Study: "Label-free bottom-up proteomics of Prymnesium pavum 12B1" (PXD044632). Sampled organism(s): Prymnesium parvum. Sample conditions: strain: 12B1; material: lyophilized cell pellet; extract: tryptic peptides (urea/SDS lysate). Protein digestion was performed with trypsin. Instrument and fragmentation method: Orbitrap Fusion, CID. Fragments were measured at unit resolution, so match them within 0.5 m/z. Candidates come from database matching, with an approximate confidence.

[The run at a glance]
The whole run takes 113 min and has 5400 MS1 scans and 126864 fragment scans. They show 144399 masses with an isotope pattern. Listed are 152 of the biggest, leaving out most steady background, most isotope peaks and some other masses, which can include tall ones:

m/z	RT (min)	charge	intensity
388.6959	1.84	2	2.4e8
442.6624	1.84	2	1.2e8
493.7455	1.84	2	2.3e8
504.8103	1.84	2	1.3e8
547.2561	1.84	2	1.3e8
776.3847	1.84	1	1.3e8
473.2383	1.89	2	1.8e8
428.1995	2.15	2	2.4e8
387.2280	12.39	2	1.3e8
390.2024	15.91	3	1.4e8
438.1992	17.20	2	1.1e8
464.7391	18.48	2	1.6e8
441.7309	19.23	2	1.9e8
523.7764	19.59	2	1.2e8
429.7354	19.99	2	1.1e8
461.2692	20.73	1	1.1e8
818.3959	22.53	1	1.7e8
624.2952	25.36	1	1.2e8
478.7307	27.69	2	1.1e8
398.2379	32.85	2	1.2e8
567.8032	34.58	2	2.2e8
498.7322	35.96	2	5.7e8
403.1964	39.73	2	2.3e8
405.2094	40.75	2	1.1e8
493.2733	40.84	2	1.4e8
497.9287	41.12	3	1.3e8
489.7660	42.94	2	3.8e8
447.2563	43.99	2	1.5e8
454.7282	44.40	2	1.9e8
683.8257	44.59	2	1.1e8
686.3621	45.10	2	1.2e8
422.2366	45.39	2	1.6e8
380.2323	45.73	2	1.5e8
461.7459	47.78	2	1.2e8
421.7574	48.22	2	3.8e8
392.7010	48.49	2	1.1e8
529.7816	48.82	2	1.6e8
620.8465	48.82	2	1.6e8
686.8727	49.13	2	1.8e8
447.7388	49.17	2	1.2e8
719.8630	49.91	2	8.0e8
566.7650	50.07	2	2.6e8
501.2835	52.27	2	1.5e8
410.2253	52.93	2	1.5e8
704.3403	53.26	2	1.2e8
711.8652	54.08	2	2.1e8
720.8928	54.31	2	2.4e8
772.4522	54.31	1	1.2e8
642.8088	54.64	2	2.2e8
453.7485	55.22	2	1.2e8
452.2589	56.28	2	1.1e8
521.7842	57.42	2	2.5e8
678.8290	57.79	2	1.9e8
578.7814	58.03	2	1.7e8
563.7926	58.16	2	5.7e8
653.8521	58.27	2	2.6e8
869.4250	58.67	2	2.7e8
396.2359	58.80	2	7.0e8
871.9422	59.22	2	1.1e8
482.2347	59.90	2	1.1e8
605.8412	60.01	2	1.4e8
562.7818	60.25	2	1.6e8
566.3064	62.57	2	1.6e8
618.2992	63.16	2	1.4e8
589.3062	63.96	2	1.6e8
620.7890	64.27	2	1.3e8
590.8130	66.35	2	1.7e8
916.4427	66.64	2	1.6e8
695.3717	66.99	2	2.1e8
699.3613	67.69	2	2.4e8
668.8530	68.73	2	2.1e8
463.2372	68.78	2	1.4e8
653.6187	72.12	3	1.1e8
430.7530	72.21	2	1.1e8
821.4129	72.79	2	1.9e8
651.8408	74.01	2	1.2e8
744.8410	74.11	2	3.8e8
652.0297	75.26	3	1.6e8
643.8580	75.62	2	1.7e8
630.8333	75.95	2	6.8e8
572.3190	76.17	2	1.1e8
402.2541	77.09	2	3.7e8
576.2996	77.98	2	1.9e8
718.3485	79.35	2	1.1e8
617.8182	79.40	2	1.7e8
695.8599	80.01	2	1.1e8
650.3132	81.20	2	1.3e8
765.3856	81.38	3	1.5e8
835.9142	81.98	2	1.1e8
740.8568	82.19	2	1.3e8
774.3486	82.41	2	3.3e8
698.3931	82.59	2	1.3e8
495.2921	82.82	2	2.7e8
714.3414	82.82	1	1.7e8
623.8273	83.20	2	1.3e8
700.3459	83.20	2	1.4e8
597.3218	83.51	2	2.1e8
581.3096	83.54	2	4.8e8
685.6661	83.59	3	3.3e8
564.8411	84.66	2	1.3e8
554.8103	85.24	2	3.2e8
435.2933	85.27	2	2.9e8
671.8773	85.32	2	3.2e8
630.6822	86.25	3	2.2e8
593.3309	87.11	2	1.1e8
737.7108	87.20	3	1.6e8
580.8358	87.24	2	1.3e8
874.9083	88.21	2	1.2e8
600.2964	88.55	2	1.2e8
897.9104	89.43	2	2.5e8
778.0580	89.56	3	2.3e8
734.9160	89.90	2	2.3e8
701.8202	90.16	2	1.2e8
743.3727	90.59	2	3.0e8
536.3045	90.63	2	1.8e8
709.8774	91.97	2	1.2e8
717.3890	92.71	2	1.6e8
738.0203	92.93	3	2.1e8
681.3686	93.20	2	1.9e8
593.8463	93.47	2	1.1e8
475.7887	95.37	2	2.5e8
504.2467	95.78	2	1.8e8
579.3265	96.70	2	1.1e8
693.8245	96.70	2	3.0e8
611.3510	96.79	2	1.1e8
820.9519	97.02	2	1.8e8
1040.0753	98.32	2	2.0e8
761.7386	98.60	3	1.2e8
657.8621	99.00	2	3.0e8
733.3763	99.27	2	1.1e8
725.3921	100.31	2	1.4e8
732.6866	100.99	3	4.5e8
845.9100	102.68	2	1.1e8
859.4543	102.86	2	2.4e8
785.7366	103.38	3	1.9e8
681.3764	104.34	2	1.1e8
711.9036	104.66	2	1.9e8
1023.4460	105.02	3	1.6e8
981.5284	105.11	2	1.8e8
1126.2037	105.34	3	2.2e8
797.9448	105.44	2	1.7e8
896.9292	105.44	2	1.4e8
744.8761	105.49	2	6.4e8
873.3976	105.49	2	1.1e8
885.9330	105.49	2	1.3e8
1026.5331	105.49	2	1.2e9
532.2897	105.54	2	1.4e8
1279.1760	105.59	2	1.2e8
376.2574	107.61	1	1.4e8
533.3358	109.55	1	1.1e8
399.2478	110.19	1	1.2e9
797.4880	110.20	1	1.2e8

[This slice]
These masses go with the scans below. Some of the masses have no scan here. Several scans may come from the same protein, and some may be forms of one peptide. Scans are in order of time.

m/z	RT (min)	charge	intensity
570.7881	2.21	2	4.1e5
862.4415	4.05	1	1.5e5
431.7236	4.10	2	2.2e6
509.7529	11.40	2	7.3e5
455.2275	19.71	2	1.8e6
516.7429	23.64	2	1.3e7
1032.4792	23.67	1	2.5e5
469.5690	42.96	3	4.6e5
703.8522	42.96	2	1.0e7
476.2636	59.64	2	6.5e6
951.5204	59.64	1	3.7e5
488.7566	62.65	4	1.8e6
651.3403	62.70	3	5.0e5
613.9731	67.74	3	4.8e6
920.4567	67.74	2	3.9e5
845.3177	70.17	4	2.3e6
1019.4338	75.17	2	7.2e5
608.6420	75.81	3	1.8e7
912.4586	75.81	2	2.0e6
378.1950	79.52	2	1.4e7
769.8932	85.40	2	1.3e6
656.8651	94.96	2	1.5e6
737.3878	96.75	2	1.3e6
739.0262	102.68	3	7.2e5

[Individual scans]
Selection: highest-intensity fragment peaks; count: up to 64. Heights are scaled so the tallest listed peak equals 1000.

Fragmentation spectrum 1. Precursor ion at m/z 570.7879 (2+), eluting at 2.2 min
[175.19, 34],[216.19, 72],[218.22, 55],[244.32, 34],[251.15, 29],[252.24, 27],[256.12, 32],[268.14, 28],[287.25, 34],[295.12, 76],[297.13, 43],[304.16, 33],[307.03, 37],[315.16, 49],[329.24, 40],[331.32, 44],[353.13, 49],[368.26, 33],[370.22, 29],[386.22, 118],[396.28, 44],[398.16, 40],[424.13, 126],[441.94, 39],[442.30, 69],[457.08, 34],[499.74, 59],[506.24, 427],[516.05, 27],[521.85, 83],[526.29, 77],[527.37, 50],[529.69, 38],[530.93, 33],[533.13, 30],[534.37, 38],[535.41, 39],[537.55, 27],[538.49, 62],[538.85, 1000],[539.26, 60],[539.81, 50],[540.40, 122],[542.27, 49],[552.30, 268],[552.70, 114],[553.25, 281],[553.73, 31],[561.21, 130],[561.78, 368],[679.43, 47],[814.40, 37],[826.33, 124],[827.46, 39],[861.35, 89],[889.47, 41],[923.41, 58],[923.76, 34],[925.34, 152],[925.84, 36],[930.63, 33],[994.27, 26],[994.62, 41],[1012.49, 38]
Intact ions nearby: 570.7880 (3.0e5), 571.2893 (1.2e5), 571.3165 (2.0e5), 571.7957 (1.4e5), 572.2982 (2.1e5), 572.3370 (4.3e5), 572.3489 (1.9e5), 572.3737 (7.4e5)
Rank 1: SKVM[+15.9949]M[+15.9949]SNIAK (confidence 0.99)
Source protein: Uncharacterized protein (AB1Y20_018840, A0AB34JQK4)
Annotated peaks: b2 at 216.19, y2 at 218.22, a3 at 287.25, b3-H2O at 297.13, b3 at 315.16, parent-H2O²⁺ at 561.78, y7 at 826.33, y7+i at 827.46, b8 at 923.41, y8 at 925.34, b9 at 994.62

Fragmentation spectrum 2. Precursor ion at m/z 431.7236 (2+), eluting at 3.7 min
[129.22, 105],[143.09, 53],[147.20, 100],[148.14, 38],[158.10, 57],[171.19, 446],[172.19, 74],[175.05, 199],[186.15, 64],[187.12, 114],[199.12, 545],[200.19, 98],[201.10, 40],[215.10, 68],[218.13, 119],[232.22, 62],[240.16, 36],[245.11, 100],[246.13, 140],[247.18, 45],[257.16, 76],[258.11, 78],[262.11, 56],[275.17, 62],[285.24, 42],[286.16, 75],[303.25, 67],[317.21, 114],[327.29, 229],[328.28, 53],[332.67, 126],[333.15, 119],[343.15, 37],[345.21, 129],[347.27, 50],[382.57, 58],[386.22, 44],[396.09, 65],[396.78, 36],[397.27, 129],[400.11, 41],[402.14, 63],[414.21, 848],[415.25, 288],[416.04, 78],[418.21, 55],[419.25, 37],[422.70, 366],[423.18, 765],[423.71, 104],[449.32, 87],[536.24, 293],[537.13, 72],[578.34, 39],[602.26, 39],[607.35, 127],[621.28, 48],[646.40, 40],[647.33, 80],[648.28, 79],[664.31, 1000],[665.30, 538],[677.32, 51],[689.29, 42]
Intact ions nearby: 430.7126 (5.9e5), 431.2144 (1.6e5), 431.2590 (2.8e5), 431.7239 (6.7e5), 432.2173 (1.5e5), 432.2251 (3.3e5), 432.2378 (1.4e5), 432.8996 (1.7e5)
Rank 1: VVQSGMNK (confidence 0.99)
Source protein: Aspartate aminotransferase (AB1Y20_003355, A0AB34JDE6)
Annotated peaks: y1 at 147.20, a2 at 171.19, b2 at 199.12, b3 at 327.29, y6²⁺ at 332.67, a4 at 386.22, b4-NH3 at 397.27, b4 at 414.21, b4+i at 415.25, parent-H2O²⁺ at 423.18, y4 at 449.32, y5 at 536.24, y5+i at 537.13, b6 at 602.26, y6-NH3 at 647.33, y6 at 664.31, y6+i at 665.30

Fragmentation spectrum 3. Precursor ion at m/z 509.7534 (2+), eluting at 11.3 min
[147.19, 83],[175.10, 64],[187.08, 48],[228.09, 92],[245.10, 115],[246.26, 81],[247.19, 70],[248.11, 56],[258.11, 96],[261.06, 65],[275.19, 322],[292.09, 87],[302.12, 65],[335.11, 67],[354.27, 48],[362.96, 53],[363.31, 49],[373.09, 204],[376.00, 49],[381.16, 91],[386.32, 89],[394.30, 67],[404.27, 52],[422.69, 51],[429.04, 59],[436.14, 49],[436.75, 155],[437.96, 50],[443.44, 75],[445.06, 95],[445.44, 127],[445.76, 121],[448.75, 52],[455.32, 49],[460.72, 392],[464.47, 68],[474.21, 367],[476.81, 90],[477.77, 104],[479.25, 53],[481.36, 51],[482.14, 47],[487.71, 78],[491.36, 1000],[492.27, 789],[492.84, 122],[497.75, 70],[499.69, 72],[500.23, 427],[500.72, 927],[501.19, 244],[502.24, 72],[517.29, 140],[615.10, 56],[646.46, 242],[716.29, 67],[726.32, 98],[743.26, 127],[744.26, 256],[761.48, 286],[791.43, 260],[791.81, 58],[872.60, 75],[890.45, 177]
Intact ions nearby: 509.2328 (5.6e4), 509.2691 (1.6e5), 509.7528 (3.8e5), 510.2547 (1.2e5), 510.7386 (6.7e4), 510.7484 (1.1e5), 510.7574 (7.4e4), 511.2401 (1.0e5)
Rank 1: AGEDELEKK (confidence 0.99)
Source protein: Uncharacterized protein (AB1Y20_018840, A0AB34JQK4)
Annotated peaks: y1 at 147.19, b3 at 258.11, y2 at 275.19, b4 at 373.09, y6²⁺ at 381.16, y3-H2O at 386.32, y3 at 404.27, b8²⁺ or y7-H2O²⁺ at 436.75, y7²⁺ at 445.76, y8²⁺ at 474.21, parent-H2O²⁺ at 500.72, y4 at 517.29, y5 at 646.46, a7 at 716.29, b7-H2O at 726.32, b7 at 744.26, y6 at 761.48, y7 at 890.45

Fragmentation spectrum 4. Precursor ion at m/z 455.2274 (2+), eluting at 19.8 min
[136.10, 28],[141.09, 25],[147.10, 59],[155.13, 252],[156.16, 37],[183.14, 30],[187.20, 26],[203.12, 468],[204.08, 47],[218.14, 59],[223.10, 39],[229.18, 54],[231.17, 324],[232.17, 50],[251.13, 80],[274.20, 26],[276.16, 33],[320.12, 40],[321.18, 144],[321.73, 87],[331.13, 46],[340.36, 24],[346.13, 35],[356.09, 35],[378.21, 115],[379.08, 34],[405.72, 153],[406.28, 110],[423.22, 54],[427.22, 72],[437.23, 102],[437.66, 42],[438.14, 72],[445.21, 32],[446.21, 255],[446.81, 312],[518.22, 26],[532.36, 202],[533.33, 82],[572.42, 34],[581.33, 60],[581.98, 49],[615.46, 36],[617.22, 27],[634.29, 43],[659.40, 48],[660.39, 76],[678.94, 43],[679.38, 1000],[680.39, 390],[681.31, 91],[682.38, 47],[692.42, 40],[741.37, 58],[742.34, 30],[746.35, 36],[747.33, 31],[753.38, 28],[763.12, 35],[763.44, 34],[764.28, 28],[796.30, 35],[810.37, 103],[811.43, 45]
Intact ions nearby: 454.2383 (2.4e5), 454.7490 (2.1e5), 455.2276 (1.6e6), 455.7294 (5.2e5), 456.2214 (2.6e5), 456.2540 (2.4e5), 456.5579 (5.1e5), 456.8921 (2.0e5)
Relative to scan 1, the neutral mass is about 231.12 Da lighter. Recurring here: that scan's y2. Shifted by that mass: scan 1's b8 to 692.42 (b6 here), b9 to 763.44 (b7 here).
Rank 1: VMM[+15.9949]SNIAK (confidence 0.99)
Source protein: Uncharacterized protein (AB1Y20_018840, A0AB34JQK4)
Annotated peaks: y1 at 147.10, a2 at 203.12, y2 at 218.14, b2 at 231.17, b3 at 378.21, b3+i at 379.08, y7²⁺ at 405.72, a4 at 437.23, y4 at 445.21, parent-H2O²⁺ at 446.21, y5 at 532.36, y5+i at 533.33, y6 at 679.38, y6+i at 680.39, b6 at 692.42, b7-NH3 at 746.35, b7 at 763.44, y7 at 810.37, y7+i at 811.43

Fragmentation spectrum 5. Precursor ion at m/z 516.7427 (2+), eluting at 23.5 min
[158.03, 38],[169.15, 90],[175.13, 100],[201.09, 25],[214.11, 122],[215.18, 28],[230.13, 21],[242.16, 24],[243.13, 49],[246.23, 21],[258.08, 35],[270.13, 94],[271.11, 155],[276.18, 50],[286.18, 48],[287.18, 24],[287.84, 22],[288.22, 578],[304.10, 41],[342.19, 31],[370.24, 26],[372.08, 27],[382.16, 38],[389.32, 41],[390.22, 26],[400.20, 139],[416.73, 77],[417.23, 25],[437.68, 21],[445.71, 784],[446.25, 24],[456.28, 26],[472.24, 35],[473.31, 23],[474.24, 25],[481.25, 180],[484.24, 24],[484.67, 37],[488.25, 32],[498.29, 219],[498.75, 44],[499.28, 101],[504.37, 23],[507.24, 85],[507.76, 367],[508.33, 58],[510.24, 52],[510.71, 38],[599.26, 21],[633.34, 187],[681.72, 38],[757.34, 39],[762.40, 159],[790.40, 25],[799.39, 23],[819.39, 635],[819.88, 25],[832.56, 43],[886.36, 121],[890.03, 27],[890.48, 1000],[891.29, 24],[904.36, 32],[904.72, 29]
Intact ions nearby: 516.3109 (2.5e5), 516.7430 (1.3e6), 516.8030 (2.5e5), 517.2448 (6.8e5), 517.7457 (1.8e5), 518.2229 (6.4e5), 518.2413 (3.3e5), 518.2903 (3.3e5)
Rank 1: AAAGEDELEK (confidence 0.99)
Source protein: Uncharacterized protein (AB1Y20_018840, A0AB34JQK4)
Annotated peaks: b3 at 214.11, a4 at 243.13, b4 at 271.11, y2 at 276.18, b5-H2O at 382.16, y3 at 389.32, b5 at 400.20, y8²⁺ at 445.71, y9²⁺ at 481.25, parent-H2O²⁺ at 507.76, y5 at 633.34, b8 at 757.34, y6 at 762.40, y7 at 819.39, b9 at 886.36, y8 at 890.48, y8+i at 891.29

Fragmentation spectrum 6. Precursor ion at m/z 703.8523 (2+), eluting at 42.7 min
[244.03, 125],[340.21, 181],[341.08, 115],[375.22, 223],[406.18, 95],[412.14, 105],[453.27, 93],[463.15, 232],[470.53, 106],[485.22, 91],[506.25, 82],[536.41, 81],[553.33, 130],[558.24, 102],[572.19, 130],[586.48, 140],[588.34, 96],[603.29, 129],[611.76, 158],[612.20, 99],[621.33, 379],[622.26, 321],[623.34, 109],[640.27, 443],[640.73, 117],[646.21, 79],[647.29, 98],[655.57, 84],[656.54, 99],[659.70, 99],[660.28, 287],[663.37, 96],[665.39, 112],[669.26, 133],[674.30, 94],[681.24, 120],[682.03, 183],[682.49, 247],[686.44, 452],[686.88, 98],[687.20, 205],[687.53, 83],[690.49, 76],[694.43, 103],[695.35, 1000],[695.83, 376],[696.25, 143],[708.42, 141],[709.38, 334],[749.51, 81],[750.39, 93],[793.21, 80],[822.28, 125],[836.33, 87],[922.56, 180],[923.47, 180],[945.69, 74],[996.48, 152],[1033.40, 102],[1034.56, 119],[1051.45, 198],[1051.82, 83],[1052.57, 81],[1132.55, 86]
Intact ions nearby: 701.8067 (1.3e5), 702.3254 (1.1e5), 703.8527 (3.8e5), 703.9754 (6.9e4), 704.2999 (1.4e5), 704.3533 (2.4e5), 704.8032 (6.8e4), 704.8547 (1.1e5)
Rank 1: VGTVQTLSGTGAC[+57.0215]R (confidence 0.90)
Source protein: Aspartate aminotransferase (AB1Y20_003355, A0AB34JDE6)
Annotated peaks: y3 at 406.18, b5 at 485.22, b6 at 586.48, y6 at 621.33, b7-NH3 at 682.49, y7-H2O at 690.49, parent-NH3²⁺ at 695.83, y7 at 708.42, y9 at 922.56

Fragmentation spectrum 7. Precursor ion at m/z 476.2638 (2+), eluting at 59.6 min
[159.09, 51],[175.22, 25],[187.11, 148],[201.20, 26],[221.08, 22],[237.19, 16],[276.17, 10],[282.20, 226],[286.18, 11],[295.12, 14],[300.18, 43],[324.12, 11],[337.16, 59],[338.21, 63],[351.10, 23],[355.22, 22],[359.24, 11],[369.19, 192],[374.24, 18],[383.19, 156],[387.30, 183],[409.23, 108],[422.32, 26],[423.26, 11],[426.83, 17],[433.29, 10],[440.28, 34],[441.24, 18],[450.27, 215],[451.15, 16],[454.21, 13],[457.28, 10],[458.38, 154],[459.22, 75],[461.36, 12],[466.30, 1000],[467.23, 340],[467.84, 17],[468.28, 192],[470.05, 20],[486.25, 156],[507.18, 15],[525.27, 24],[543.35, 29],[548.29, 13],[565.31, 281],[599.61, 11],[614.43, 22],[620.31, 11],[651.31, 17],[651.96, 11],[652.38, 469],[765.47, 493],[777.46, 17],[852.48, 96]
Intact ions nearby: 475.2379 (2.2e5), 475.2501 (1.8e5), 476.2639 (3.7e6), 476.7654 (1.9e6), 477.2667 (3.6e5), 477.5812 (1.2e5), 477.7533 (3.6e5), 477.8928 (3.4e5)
Rank 1: VSLSVGAYR (confidence 0.99)
Source protein: Aspartate aminotransferase (AB1Y20_003355, A0AB34JDE6)
Annotated peaks: a2 at 159.09, y1 at 175.22, b2 at 187.11, b3-H2O at 282.20, b3 at 300.18, y2 at 338.21, b4-H2O at 369.19, y7²⁺ at 383.19, b4 at 387.30, y3 at 409.23, a5 at 458.38, y4 at 466.30, b5 at 486.25, b6-H2O at 525.27, b6 at 543.35, y5 at 565.31, b7 at 614.43, y6 at 652.38, y7 at 765.47, y8 at 852.48

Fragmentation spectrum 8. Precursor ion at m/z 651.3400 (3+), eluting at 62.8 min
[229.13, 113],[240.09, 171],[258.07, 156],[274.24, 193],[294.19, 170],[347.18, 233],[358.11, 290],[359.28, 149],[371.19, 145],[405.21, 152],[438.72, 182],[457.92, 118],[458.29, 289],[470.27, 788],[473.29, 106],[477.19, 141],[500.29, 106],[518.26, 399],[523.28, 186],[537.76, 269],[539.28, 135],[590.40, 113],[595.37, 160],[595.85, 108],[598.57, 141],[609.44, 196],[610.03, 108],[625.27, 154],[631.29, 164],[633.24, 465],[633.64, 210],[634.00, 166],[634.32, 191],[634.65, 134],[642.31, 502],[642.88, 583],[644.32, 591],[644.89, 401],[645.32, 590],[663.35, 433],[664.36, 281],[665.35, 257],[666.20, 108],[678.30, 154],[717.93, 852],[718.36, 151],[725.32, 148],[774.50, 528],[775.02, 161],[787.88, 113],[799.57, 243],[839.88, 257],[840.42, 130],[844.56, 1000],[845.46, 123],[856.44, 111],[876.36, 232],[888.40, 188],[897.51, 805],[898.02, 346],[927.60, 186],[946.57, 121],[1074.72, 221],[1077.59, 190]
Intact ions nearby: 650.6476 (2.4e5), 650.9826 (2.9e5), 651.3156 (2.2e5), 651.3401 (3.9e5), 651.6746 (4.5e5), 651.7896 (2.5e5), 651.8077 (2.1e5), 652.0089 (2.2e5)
Rank 1: ASDMLFGSSEKPSVQLKK (confidence 0.99)
Source protein: Uncharacterized protein (AB1Y20_018840, A0AB34JQK4)
Annotated peaks: b3 at 274.24, b4 at 405.21, b5-H2O at 500.29, b5 at 518.26, y12²⁺ at 644.32, y13²⁺ at 717.93, y14²⁺ at 774.50, y7 at 799.57, y15²⁺ or b16²⁺ at 839.88, y16²⁺ at 897.51, y8 at 927.60

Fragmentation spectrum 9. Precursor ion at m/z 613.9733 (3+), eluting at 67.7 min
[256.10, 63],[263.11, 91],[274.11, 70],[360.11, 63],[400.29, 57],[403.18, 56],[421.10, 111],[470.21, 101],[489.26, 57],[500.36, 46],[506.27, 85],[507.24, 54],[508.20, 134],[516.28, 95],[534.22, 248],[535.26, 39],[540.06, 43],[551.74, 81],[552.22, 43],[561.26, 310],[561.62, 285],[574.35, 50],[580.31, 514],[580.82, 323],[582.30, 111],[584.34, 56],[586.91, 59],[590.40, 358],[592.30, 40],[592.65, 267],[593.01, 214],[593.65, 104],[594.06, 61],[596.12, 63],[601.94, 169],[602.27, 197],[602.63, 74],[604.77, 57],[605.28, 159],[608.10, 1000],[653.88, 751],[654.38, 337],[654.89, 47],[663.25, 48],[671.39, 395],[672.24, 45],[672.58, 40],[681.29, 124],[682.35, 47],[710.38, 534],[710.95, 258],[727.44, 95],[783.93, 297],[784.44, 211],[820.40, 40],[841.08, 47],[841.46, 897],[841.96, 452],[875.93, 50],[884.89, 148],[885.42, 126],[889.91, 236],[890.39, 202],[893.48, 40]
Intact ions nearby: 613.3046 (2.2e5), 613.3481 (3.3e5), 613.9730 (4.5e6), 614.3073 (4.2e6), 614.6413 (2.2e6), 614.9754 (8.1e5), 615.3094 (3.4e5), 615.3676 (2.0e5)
Rank 1: ASDM[+15.9949]LFGSSEKPSVQLK (confidence 0.99)
Source protein: Uncharacterized protein (AB1Y20_018840, A0AB34JQK4)
Annotated peaks: b3-H2O at 256.10, b3 at 274.11, y7²⁺ at 400.29, b4-H2O at 403.18, b4 at 421.10, y4-NH3 at 470.21, a5 at 506.27, y9²⁺ at 508.20, b5-H2O at 516.28, b5 at 534.22, b5+i at 535.26, y10²⁺ at 551.74, y15³⁺ at 561.26, y5 at 574.35, y11²⁺ at 580.31, y16³⁺ at 590.40, parent-H2O³⁺ at 608.10, y12²⁺ at 653.88, b6-H2O at 663.25, y6 at 671.39, y6+i at 672.24, b6 at 681.29, b6+i at 682.35, y13²⁺ at 710.38, y14²⁺ at 783.93, y15²⁺ at 841.46, y16²⁺ at 884.89

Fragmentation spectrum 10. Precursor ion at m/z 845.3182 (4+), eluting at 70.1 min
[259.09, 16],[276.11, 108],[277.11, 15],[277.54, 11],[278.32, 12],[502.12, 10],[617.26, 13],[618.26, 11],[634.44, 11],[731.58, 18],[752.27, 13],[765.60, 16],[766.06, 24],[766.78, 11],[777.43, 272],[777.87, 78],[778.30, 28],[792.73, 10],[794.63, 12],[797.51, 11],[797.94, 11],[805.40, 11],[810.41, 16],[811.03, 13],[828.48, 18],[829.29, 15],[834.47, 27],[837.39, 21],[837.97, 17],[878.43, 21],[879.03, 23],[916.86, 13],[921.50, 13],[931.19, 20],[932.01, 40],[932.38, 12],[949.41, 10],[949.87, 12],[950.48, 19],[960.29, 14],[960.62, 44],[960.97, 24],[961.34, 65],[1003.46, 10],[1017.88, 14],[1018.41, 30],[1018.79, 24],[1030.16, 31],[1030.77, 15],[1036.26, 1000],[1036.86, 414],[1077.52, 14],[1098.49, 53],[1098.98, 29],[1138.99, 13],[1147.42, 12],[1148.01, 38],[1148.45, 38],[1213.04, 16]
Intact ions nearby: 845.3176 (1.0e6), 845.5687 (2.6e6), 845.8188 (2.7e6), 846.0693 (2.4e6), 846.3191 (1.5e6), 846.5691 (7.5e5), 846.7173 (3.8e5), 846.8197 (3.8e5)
Rank 1: no confident match

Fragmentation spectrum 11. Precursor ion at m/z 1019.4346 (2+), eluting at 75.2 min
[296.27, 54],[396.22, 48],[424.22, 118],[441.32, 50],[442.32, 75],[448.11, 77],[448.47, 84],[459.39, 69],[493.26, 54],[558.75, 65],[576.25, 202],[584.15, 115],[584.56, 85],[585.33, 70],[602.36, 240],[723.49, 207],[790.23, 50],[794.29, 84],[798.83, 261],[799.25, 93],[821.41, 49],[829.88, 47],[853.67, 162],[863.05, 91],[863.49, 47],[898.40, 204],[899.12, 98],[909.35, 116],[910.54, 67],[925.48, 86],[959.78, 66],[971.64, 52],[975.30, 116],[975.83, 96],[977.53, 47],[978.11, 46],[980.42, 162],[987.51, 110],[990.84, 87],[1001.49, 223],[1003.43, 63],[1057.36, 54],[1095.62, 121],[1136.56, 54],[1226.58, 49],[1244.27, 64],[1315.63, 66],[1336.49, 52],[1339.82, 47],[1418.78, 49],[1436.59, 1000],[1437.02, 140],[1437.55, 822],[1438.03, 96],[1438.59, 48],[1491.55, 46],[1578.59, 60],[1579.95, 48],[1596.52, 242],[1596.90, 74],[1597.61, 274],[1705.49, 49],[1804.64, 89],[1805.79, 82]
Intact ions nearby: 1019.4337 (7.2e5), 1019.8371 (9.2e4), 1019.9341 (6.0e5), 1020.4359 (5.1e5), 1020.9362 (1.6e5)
Rank 1: ELAQC[+57.0215]PDEDADAFQDVSK (confidence 0.99)
Source protein: UTP--glucose-1-phosphate uridylyltransferase (AB1Y20_019227, A0AB34JU16)
Annotated peaks: b3-H2O at 296.27, b4-H2O at 424.22, b4 at 442.32, y4 at 448.47, y5 at 576.25, b5-H2O at 584.15, b5 at 602.36, y6 at 723.49, y7 at 794.29, y14²⁺ at 798.83, y15²⁺ at 863.05, y16²⁺ at 898.40, y8 at 909.35, y8+i at 910.54, b8-H2O at 925.48, y9 at 980.42, y10 at 1095.62, b11-H2O at 1226.58, b11 at 1244.27, b12 at 1315.63, y13 at 1436.59, y14-H2O at 1578.59, y14 at 1596.52, b15 at 1705.49, b16 at 1804.64, b16+i at 1805.79

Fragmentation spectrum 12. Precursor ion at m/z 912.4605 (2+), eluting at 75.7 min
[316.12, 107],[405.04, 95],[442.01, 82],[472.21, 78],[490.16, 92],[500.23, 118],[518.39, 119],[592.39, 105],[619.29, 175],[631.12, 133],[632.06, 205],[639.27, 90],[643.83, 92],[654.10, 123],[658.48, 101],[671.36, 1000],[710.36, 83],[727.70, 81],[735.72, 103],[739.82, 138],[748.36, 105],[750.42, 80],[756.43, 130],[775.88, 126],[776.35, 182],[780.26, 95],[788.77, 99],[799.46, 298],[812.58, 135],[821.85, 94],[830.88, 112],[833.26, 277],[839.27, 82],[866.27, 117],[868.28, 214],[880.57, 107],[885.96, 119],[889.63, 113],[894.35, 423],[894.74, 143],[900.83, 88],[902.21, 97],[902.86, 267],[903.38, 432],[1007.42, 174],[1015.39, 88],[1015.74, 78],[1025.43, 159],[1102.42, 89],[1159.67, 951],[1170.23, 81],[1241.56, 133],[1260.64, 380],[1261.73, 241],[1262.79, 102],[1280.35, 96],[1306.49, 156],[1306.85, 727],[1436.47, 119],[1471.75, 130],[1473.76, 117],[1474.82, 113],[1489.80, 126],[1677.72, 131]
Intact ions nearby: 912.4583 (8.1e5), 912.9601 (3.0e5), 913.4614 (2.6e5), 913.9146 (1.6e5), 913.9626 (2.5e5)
Against scan 9, the neutral mass is about 15.99 Da lighter. Recurring here: scan 9's y6 and y12²⁺. Moved by the same mass, divided by the ion's charge: that scan's b4 to 405.04, b5 to 518.39, y14²⁺ to 775.88.
Rank 1: ASDMLFGSSEKPSVQLK (confidence 0.99)
Source protein: Uncharacterized protein (AB1Y20_018840, A0AB34JQK4)
Annotated peaks: b4 at 405.04, a5 at 490.16, b5-H2O at 500.23, b5 at 518.39, y12²⁺ at 654.10, y6 at 671.36, y14²⁺ at 775.88, y7 at 799.46, parent-H2O²⁺ at 903.38, b10-H2O at 1007.42, y9 at 1015.39, b10 at 1025.43, y10 at 1102.42, y11 at 1159.67, y12 at 1306.85, b14 at 1436.47, b16 at 1677.72

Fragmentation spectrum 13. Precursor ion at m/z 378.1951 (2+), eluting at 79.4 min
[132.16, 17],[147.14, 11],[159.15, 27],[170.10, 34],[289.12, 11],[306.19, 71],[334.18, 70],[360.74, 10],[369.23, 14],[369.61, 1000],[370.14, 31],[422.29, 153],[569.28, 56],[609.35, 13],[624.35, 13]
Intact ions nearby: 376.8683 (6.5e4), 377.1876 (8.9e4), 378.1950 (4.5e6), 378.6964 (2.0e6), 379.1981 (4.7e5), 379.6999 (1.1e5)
Rank 1: unassigned

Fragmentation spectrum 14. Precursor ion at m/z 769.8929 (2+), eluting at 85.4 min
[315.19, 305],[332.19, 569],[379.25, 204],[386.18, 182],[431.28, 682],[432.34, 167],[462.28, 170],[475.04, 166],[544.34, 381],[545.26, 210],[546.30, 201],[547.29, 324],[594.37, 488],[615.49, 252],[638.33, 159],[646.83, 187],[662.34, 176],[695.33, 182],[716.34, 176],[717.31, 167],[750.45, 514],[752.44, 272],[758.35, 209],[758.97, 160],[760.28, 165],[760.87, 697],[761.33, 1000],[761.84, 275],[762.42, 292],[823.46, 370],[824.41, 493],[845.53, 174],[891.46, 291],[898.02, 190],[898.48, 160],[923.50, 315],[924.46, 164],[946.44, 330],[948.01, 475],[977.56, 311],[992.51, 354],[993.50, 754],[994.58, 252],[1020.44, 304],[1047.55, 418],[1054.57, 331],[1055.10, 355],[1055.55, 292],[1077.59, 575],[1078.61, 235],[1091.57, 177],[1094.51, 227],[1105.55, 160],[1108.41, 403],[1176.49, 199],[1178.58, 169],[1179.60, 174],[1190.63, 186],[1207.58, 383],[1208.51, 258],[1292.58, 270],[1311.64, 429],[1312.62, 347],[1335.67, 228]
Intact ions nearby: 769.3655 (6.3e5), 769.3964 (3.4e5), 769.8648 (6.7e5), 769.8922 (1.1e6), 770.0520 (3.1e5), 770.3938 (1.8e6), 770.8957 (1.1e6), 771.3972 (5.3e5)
Rank 1: FVNTGEEFALVQGK (confidence 0.99)
Source protein: UTP--glucose-1-phosphate uridylyltransferase (AB1Y20_019227, A0AB34JU16)
Annotated peaks: y3 at 332.19, y4 at 431.28, y4+i at 432.34, b4 at 462.28, y5 at 544.34, y6 at 615.49, y12²⁺ at 646.83, b7-NH3 at 760.28, parent-H2O²⁺ at 760.87, y7 at 762.42, y8 at 891.46, y9 at 1020.44, y10 at 1077.59, y10+i at 1078.61, b10-NH3 at 1091.57, b10 at 1108.41, y11 at 1178.58, a11 at 1179.60, b11-NH3 at 1190.63, b11 at 1207.58, b11+i at 1208.51, y12 at 1292.58, b12 at 1335.67

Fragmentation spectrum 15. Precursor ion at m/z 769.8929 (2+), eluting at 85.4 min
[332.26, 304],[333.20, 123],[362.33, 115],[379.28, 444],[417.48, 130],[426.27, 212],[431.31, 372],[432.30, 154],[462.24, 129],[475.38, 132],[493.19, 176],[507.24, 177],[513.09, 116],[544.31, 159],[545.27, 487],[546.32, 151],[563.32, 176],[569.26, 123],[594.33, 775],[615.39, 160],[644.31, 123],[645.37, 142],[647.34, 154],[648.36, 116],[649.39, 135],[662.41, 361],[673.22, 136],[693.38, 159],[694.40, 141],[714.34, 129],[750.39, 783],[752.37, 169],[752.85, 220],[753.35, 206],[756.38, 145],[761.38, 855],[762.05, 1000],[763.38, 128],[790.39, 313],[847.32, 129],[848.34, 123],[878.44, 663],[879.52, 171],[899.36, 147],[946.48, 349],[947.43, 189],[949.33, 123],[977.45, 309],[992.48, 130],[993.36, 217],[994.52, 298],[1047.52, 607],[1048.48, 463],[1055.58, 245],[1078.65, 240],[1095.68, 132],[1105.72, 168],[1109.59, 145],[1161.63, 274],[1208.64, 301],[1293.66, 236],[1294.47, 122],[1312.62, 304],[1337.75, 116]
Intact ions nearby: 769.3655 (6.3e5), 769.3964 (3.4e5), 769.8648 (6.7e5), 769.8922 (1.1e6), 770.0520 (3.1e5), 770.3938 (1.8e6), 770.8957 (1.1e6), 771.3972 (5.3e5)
The same precursor as scan 14 and at about the same time. The peaks in common include scan 14's b4, y3, y4, y5 and y6.
Rank 1: FVNTGEEFALVQGK (confidence 0.99)
Source protein: UTP--glucose-1-phosphate uridylyltransferase (AB1Y20_019227, A0AB34JU16)
Annotated peaks: y3 at 332.26, y4 at 431.31, b4 at 462.24, y5 at 544.31, y6 at 615.39, parent-H2O²⁺ at 761.38, b9-H2O at 977.45, y11-NH3 at 1161.63

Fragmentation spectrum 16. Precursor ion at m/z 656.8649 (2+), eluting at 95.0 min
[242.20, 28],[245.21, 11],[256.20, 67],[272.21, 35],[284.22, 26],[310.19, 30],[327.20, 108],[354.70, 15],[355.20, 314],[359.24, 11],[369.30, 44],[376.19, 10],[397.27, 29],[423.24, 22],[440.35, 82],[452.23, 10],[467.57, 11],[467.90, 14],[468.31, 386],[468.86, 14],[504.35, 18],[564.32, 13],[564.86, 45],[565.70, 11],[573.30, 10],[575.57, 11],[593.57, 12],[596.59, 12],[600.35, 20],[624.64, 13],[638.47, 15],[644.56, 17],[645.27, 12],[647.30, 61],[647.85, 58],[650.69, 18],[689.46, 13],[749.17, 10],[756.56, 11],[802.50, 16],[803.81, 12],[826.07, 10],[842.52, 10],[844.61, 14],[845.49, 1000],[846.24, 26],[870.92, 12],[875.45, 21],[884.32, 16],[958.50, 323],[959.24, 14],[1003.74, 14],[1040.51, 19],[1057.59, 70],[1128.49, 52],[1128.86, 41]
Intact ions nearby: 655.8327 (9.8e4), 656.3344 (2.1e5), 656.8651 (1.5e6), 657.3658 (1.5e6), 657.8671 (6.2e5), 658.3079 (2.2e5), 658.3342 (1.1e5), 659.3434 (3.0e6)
Rank 1: IAAVIPFYQYK (confidence 0.99)
Source protein: adenine phosphoribosyltransferase (AB1Y20_000672, A0AB34K9S2)
Annotated peaks: b3 at 256.20, y2 at 310.19, a4 at 327.20, b4 at 355.20, y6²⁺ at 423.24, a5 at 440.35, b5 at 468.31, y9²⁺ at 564.86, y10²⁺ at 600.35, parent-H2O²⁺ at 647.85, y6 at 845.49, b8 at 875.45, y7 at 958.50, y8 at 1057.59, y9 at 1128.49

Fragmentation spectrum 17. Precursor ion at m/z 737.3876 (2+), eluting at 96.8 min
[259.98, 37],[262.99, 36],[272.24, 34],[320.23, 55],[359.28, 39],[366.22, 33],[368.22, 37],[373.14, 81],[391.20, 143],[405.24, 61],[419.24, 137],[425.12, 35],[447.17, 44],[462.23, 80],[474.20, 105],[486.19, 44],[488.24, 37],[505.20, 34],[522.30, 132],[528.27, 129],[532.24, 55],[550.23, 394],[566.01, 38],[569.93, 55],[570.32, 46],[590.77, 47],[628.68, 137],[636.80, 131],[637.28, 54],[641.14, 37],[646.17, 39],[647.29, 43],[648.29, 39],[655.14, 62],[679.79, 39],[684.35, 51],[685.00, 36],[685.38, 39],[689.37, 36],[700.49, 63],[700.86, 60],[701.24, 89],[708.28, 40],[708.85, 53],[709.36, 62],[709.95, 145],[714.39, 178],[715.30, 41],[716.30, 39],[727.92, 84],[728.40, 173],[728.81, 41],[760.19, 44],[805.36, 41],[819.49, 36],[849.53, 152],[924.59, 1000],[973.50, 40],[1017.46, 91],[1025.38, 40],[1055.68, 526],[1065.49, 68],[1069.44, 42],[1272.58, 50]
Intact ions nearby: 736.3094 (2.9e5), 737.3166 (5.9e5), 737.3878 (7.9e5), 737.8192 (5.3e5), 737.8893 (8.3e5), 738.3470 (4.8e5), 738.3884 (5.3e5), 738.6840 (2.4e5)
Rank 1: FDGVMPLPVISNGK (confidence 0.99)
Source protein: UTP--glucose-1-phosphate uridylyltransferase (AB1Y20_019227, A0AB34JU16)
Annotated peaks: b2 at 262.99, b3 at 320.23, a4 at 391.20, y4 at 405.24, b4 at 419.24, a5 at 522.30, y10²⁺ at 528.27, b5-H2O at 532.24, b5 at 550.23, b6 at 647.29, y7 at 714.39, y7+i at 715.30, parent-H2O²⁺ at 728.40, y9 at 924.59, y10 at 1055.68

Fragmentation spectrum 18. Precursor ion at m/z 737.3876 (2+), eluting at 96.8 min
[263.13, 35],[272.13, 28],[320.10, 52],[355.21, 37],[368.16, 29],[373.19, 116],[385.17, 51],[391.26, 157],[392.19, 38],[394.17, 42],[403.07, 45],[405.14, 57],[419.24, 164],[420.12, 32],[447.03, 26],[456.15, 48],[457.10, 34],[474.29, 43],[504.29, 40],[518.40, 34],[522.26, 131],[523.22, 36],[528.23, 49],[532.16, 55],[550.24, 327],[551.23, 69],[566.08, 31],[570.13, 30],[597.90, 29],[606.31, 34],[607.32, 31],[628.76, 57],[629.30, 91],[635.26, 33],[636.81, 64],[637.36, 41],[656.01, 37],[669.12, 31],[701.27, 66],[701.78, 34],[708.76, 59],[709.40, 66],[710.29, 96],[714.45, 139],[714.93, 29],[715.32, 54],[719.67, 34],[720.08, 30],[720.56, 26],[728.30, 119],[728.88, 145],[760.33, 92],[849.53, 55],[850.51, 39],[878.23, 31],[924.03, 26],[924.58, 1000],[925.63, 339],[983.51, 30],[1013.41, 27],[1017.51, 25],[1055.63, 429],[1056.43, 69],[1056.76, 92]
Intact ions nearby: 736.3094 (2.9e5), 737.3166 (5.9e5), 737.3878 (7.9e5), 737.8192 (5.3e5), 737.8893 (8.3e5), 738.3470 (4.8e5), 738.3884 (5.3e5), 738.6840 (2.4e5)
The same precursor as scan 17 and at about the same time. Recurring here: scan 17's b2, b3, b4, b5, y4, y7, y9 and y10.
Rank 1: FDGVMPLPVISNGK (confidence 0.99)
Source protein: UTP--glucose-1-phosphate uridylyltransferase (AB1Y20_019227, A0AB34JU16)
Annotated peaks: b2 at 263.13, b3 at 320.10, a4 at 391.26, y4 at 405.14, b4 at 419.24, b4+i at 420.12, y5 at 518.40, a5 at 522.26, b5-H2O at 532.16, b5 at 550.24, b5+i at 551.23, b6-H2O at 629.30, y7 at 714.45, parent-H2O²⁺ at 728.30, b7 at 760.33, y9 at 924.58, y9+i at 925.63, y10 at 1055.63

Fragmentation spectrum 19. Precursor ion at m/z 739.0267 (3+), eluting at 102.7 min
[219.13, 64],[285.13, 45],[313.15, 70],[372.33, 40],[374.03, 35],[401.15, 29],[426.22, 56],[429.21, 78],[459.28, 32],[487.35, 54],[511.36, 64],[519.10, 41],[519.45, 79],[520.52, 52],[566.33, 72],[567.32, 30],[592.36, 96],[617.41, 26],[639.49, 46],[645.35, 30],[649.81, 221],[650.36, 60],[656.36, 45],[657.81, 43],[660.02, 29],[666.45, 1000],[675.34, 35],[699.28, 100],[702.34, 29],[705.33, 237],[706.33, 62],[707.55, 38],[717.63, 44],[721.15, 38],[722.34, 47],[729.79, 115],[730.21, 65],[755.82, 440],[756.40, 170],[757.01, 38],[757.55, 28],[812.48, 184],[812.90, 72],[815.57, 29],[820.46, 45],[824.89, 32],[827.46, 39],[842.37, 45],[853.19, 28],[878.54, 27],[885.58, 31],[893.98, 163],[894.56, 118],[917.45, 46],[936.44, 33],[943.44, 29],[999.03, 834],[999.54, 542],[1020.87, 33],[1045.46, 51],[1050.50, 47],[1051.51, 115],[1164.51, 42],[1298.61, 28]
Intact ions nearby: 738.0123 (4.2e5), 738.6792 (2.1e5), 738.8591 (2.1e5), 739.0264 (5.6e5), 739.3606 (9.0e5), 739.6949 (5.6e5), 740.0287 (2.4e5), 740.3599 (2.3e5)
Rank 1: M[+15.9949]APIYLPDPSWGNHANIFR (confidence 0.90)
Source protein: Aspartate aminotransferase (AB1Y20_003355, A0AB34JDE6)
Annotated peaks: b2 at 219.13, b4 at 429.21, b5 at 592.36, y11²⁺ at 649.81, y17³⁺ at 666.45, b6 at 705.33, b6+i at 706.33, b13²⁺ at 729.79, y13²⁺ at 755.82, y14²⁺ at 812.48, y15²⁺ at 893.98, b8 at 917.45, y17²⁺ at 999.03, y11 at 1298.61

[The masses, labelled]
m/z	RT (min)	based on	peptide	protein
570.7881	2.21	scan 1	SKVM[+15.9949]M[+15.9949]SNIAK	Uncharacterized protein (A0AB34JQK4)
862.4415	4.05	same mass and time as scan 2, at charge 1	VVQSGMNK	Aspartate aminotransferase (A0AB34JDE6)
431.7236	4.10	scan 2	VVQSGMNK	Aspartate aminotransferase (A0AB34JDE6)
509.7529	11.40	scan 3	AGEDELEKK	Uncharacterized protein (A0AB34JQK4)
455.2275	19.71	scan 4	VMM[+15.9949]SNIAK	Uncharacterized protein (A0AB34JQK4)
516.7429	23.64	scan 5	AAAGEDELEK	Uncharacterized protein (A0AB34JQK4)
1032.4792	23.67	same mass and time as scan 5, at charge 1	AAAGEDELEK	Uncharacterized protein (A0AB34JQK4)
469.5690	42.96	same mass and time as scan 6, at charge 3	VGTVQTLSGTGAC[+57.0215]R	Aspartate aminotransferase (A0AB34JDE6)
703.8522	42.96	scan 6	VGTVQTLSGTGAC[+57.0215]R	Aspartate aminotransferase (A0AB34JDE6)
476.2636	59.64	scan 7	VSLSVGAYR	Aspartate aminotransferase (A0AB34JDE6)
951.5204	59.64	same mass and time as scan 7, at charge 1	VSLSVGAYR	Aspartate aminotransferase (A0AB34JDE6)
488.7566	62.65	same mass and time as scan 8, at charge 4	ASDMLFGSSEKPSVQLKK	Uncharacterized protein (A0AB34JQK4)
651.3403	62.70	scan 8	ASDMLFGSSEKPSVQLKK	Uncharacterized protein (A0AB34JQK4)
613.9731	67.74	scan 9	ASDM[+15.9949]LFGSSEKPSVQLK	Uncharacterized protein (A0AB34JQK4)
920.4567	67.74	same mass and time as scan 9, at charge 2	ASDM[+15.9949]LFGSSEKPSVQLK	Uncharacterized protein (A0AB34JQK4)
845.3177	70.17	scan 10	unlabelled	-
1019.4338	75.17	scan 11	ELAQC[+57.0215]PDEDADAFQDVSK	UTP--glucose-1-phosphate uridylyltransferase (A0AB34JU16)
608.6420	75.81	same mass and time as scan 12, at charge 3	ASDMLFGSSEKPSVQLK	Uncharacterized protein (A0AB34JQK4)
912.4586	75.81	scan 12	ASDMLFGSSEKPSVQLK	Uncharacterized protein (A0AB34JQK4)
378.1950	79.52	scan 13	unlabelled	-
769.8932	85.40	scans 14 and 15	FVNTGEEFALVQGK	UTP--glucose-1-phosphate uridylyltransferase (A0AB34JU16)
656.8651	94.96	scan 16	IAAVIPFYQYK	adenine phosphoribosyltransferase (A0AB34K9S2)
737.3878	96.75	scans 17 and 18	FDGVMPLPVISNGK	UTP--glucose-1-phosphate uridylyltransferase (A0AB34JU16)
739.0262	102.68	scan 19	M[+15.9949]APIYLPDPSWGNHANIFR	Aspartate aminotransferase (A0AB34JDE6)

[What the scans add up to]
- Scans 1, 3, 4, 5, 8, 9 and 12: 6 peptides of Uncharacterized protein (AB1Y20_018840, A0AB34JQK4). These scans cover residues 16-26 and 103-130 of its 150 residues.
- Scans 2, 6, 7 and 19: 4 peptides of Aspartate aminotransferase (AB1Y20_003355, A0AB34JDE6). These scans cover residues 56-64, 83-90, 122-135 and 148-166 of its 428 residues.
- Scans 11, 14, 15, 17 and 18: 3 peptides of UTP--glucose-1-phosphate uridylyltransferase (AB1Y20_019227, A0AB34JU16). These scans cover residues 317-334, 357-370 and 496-509 of its 519 residues.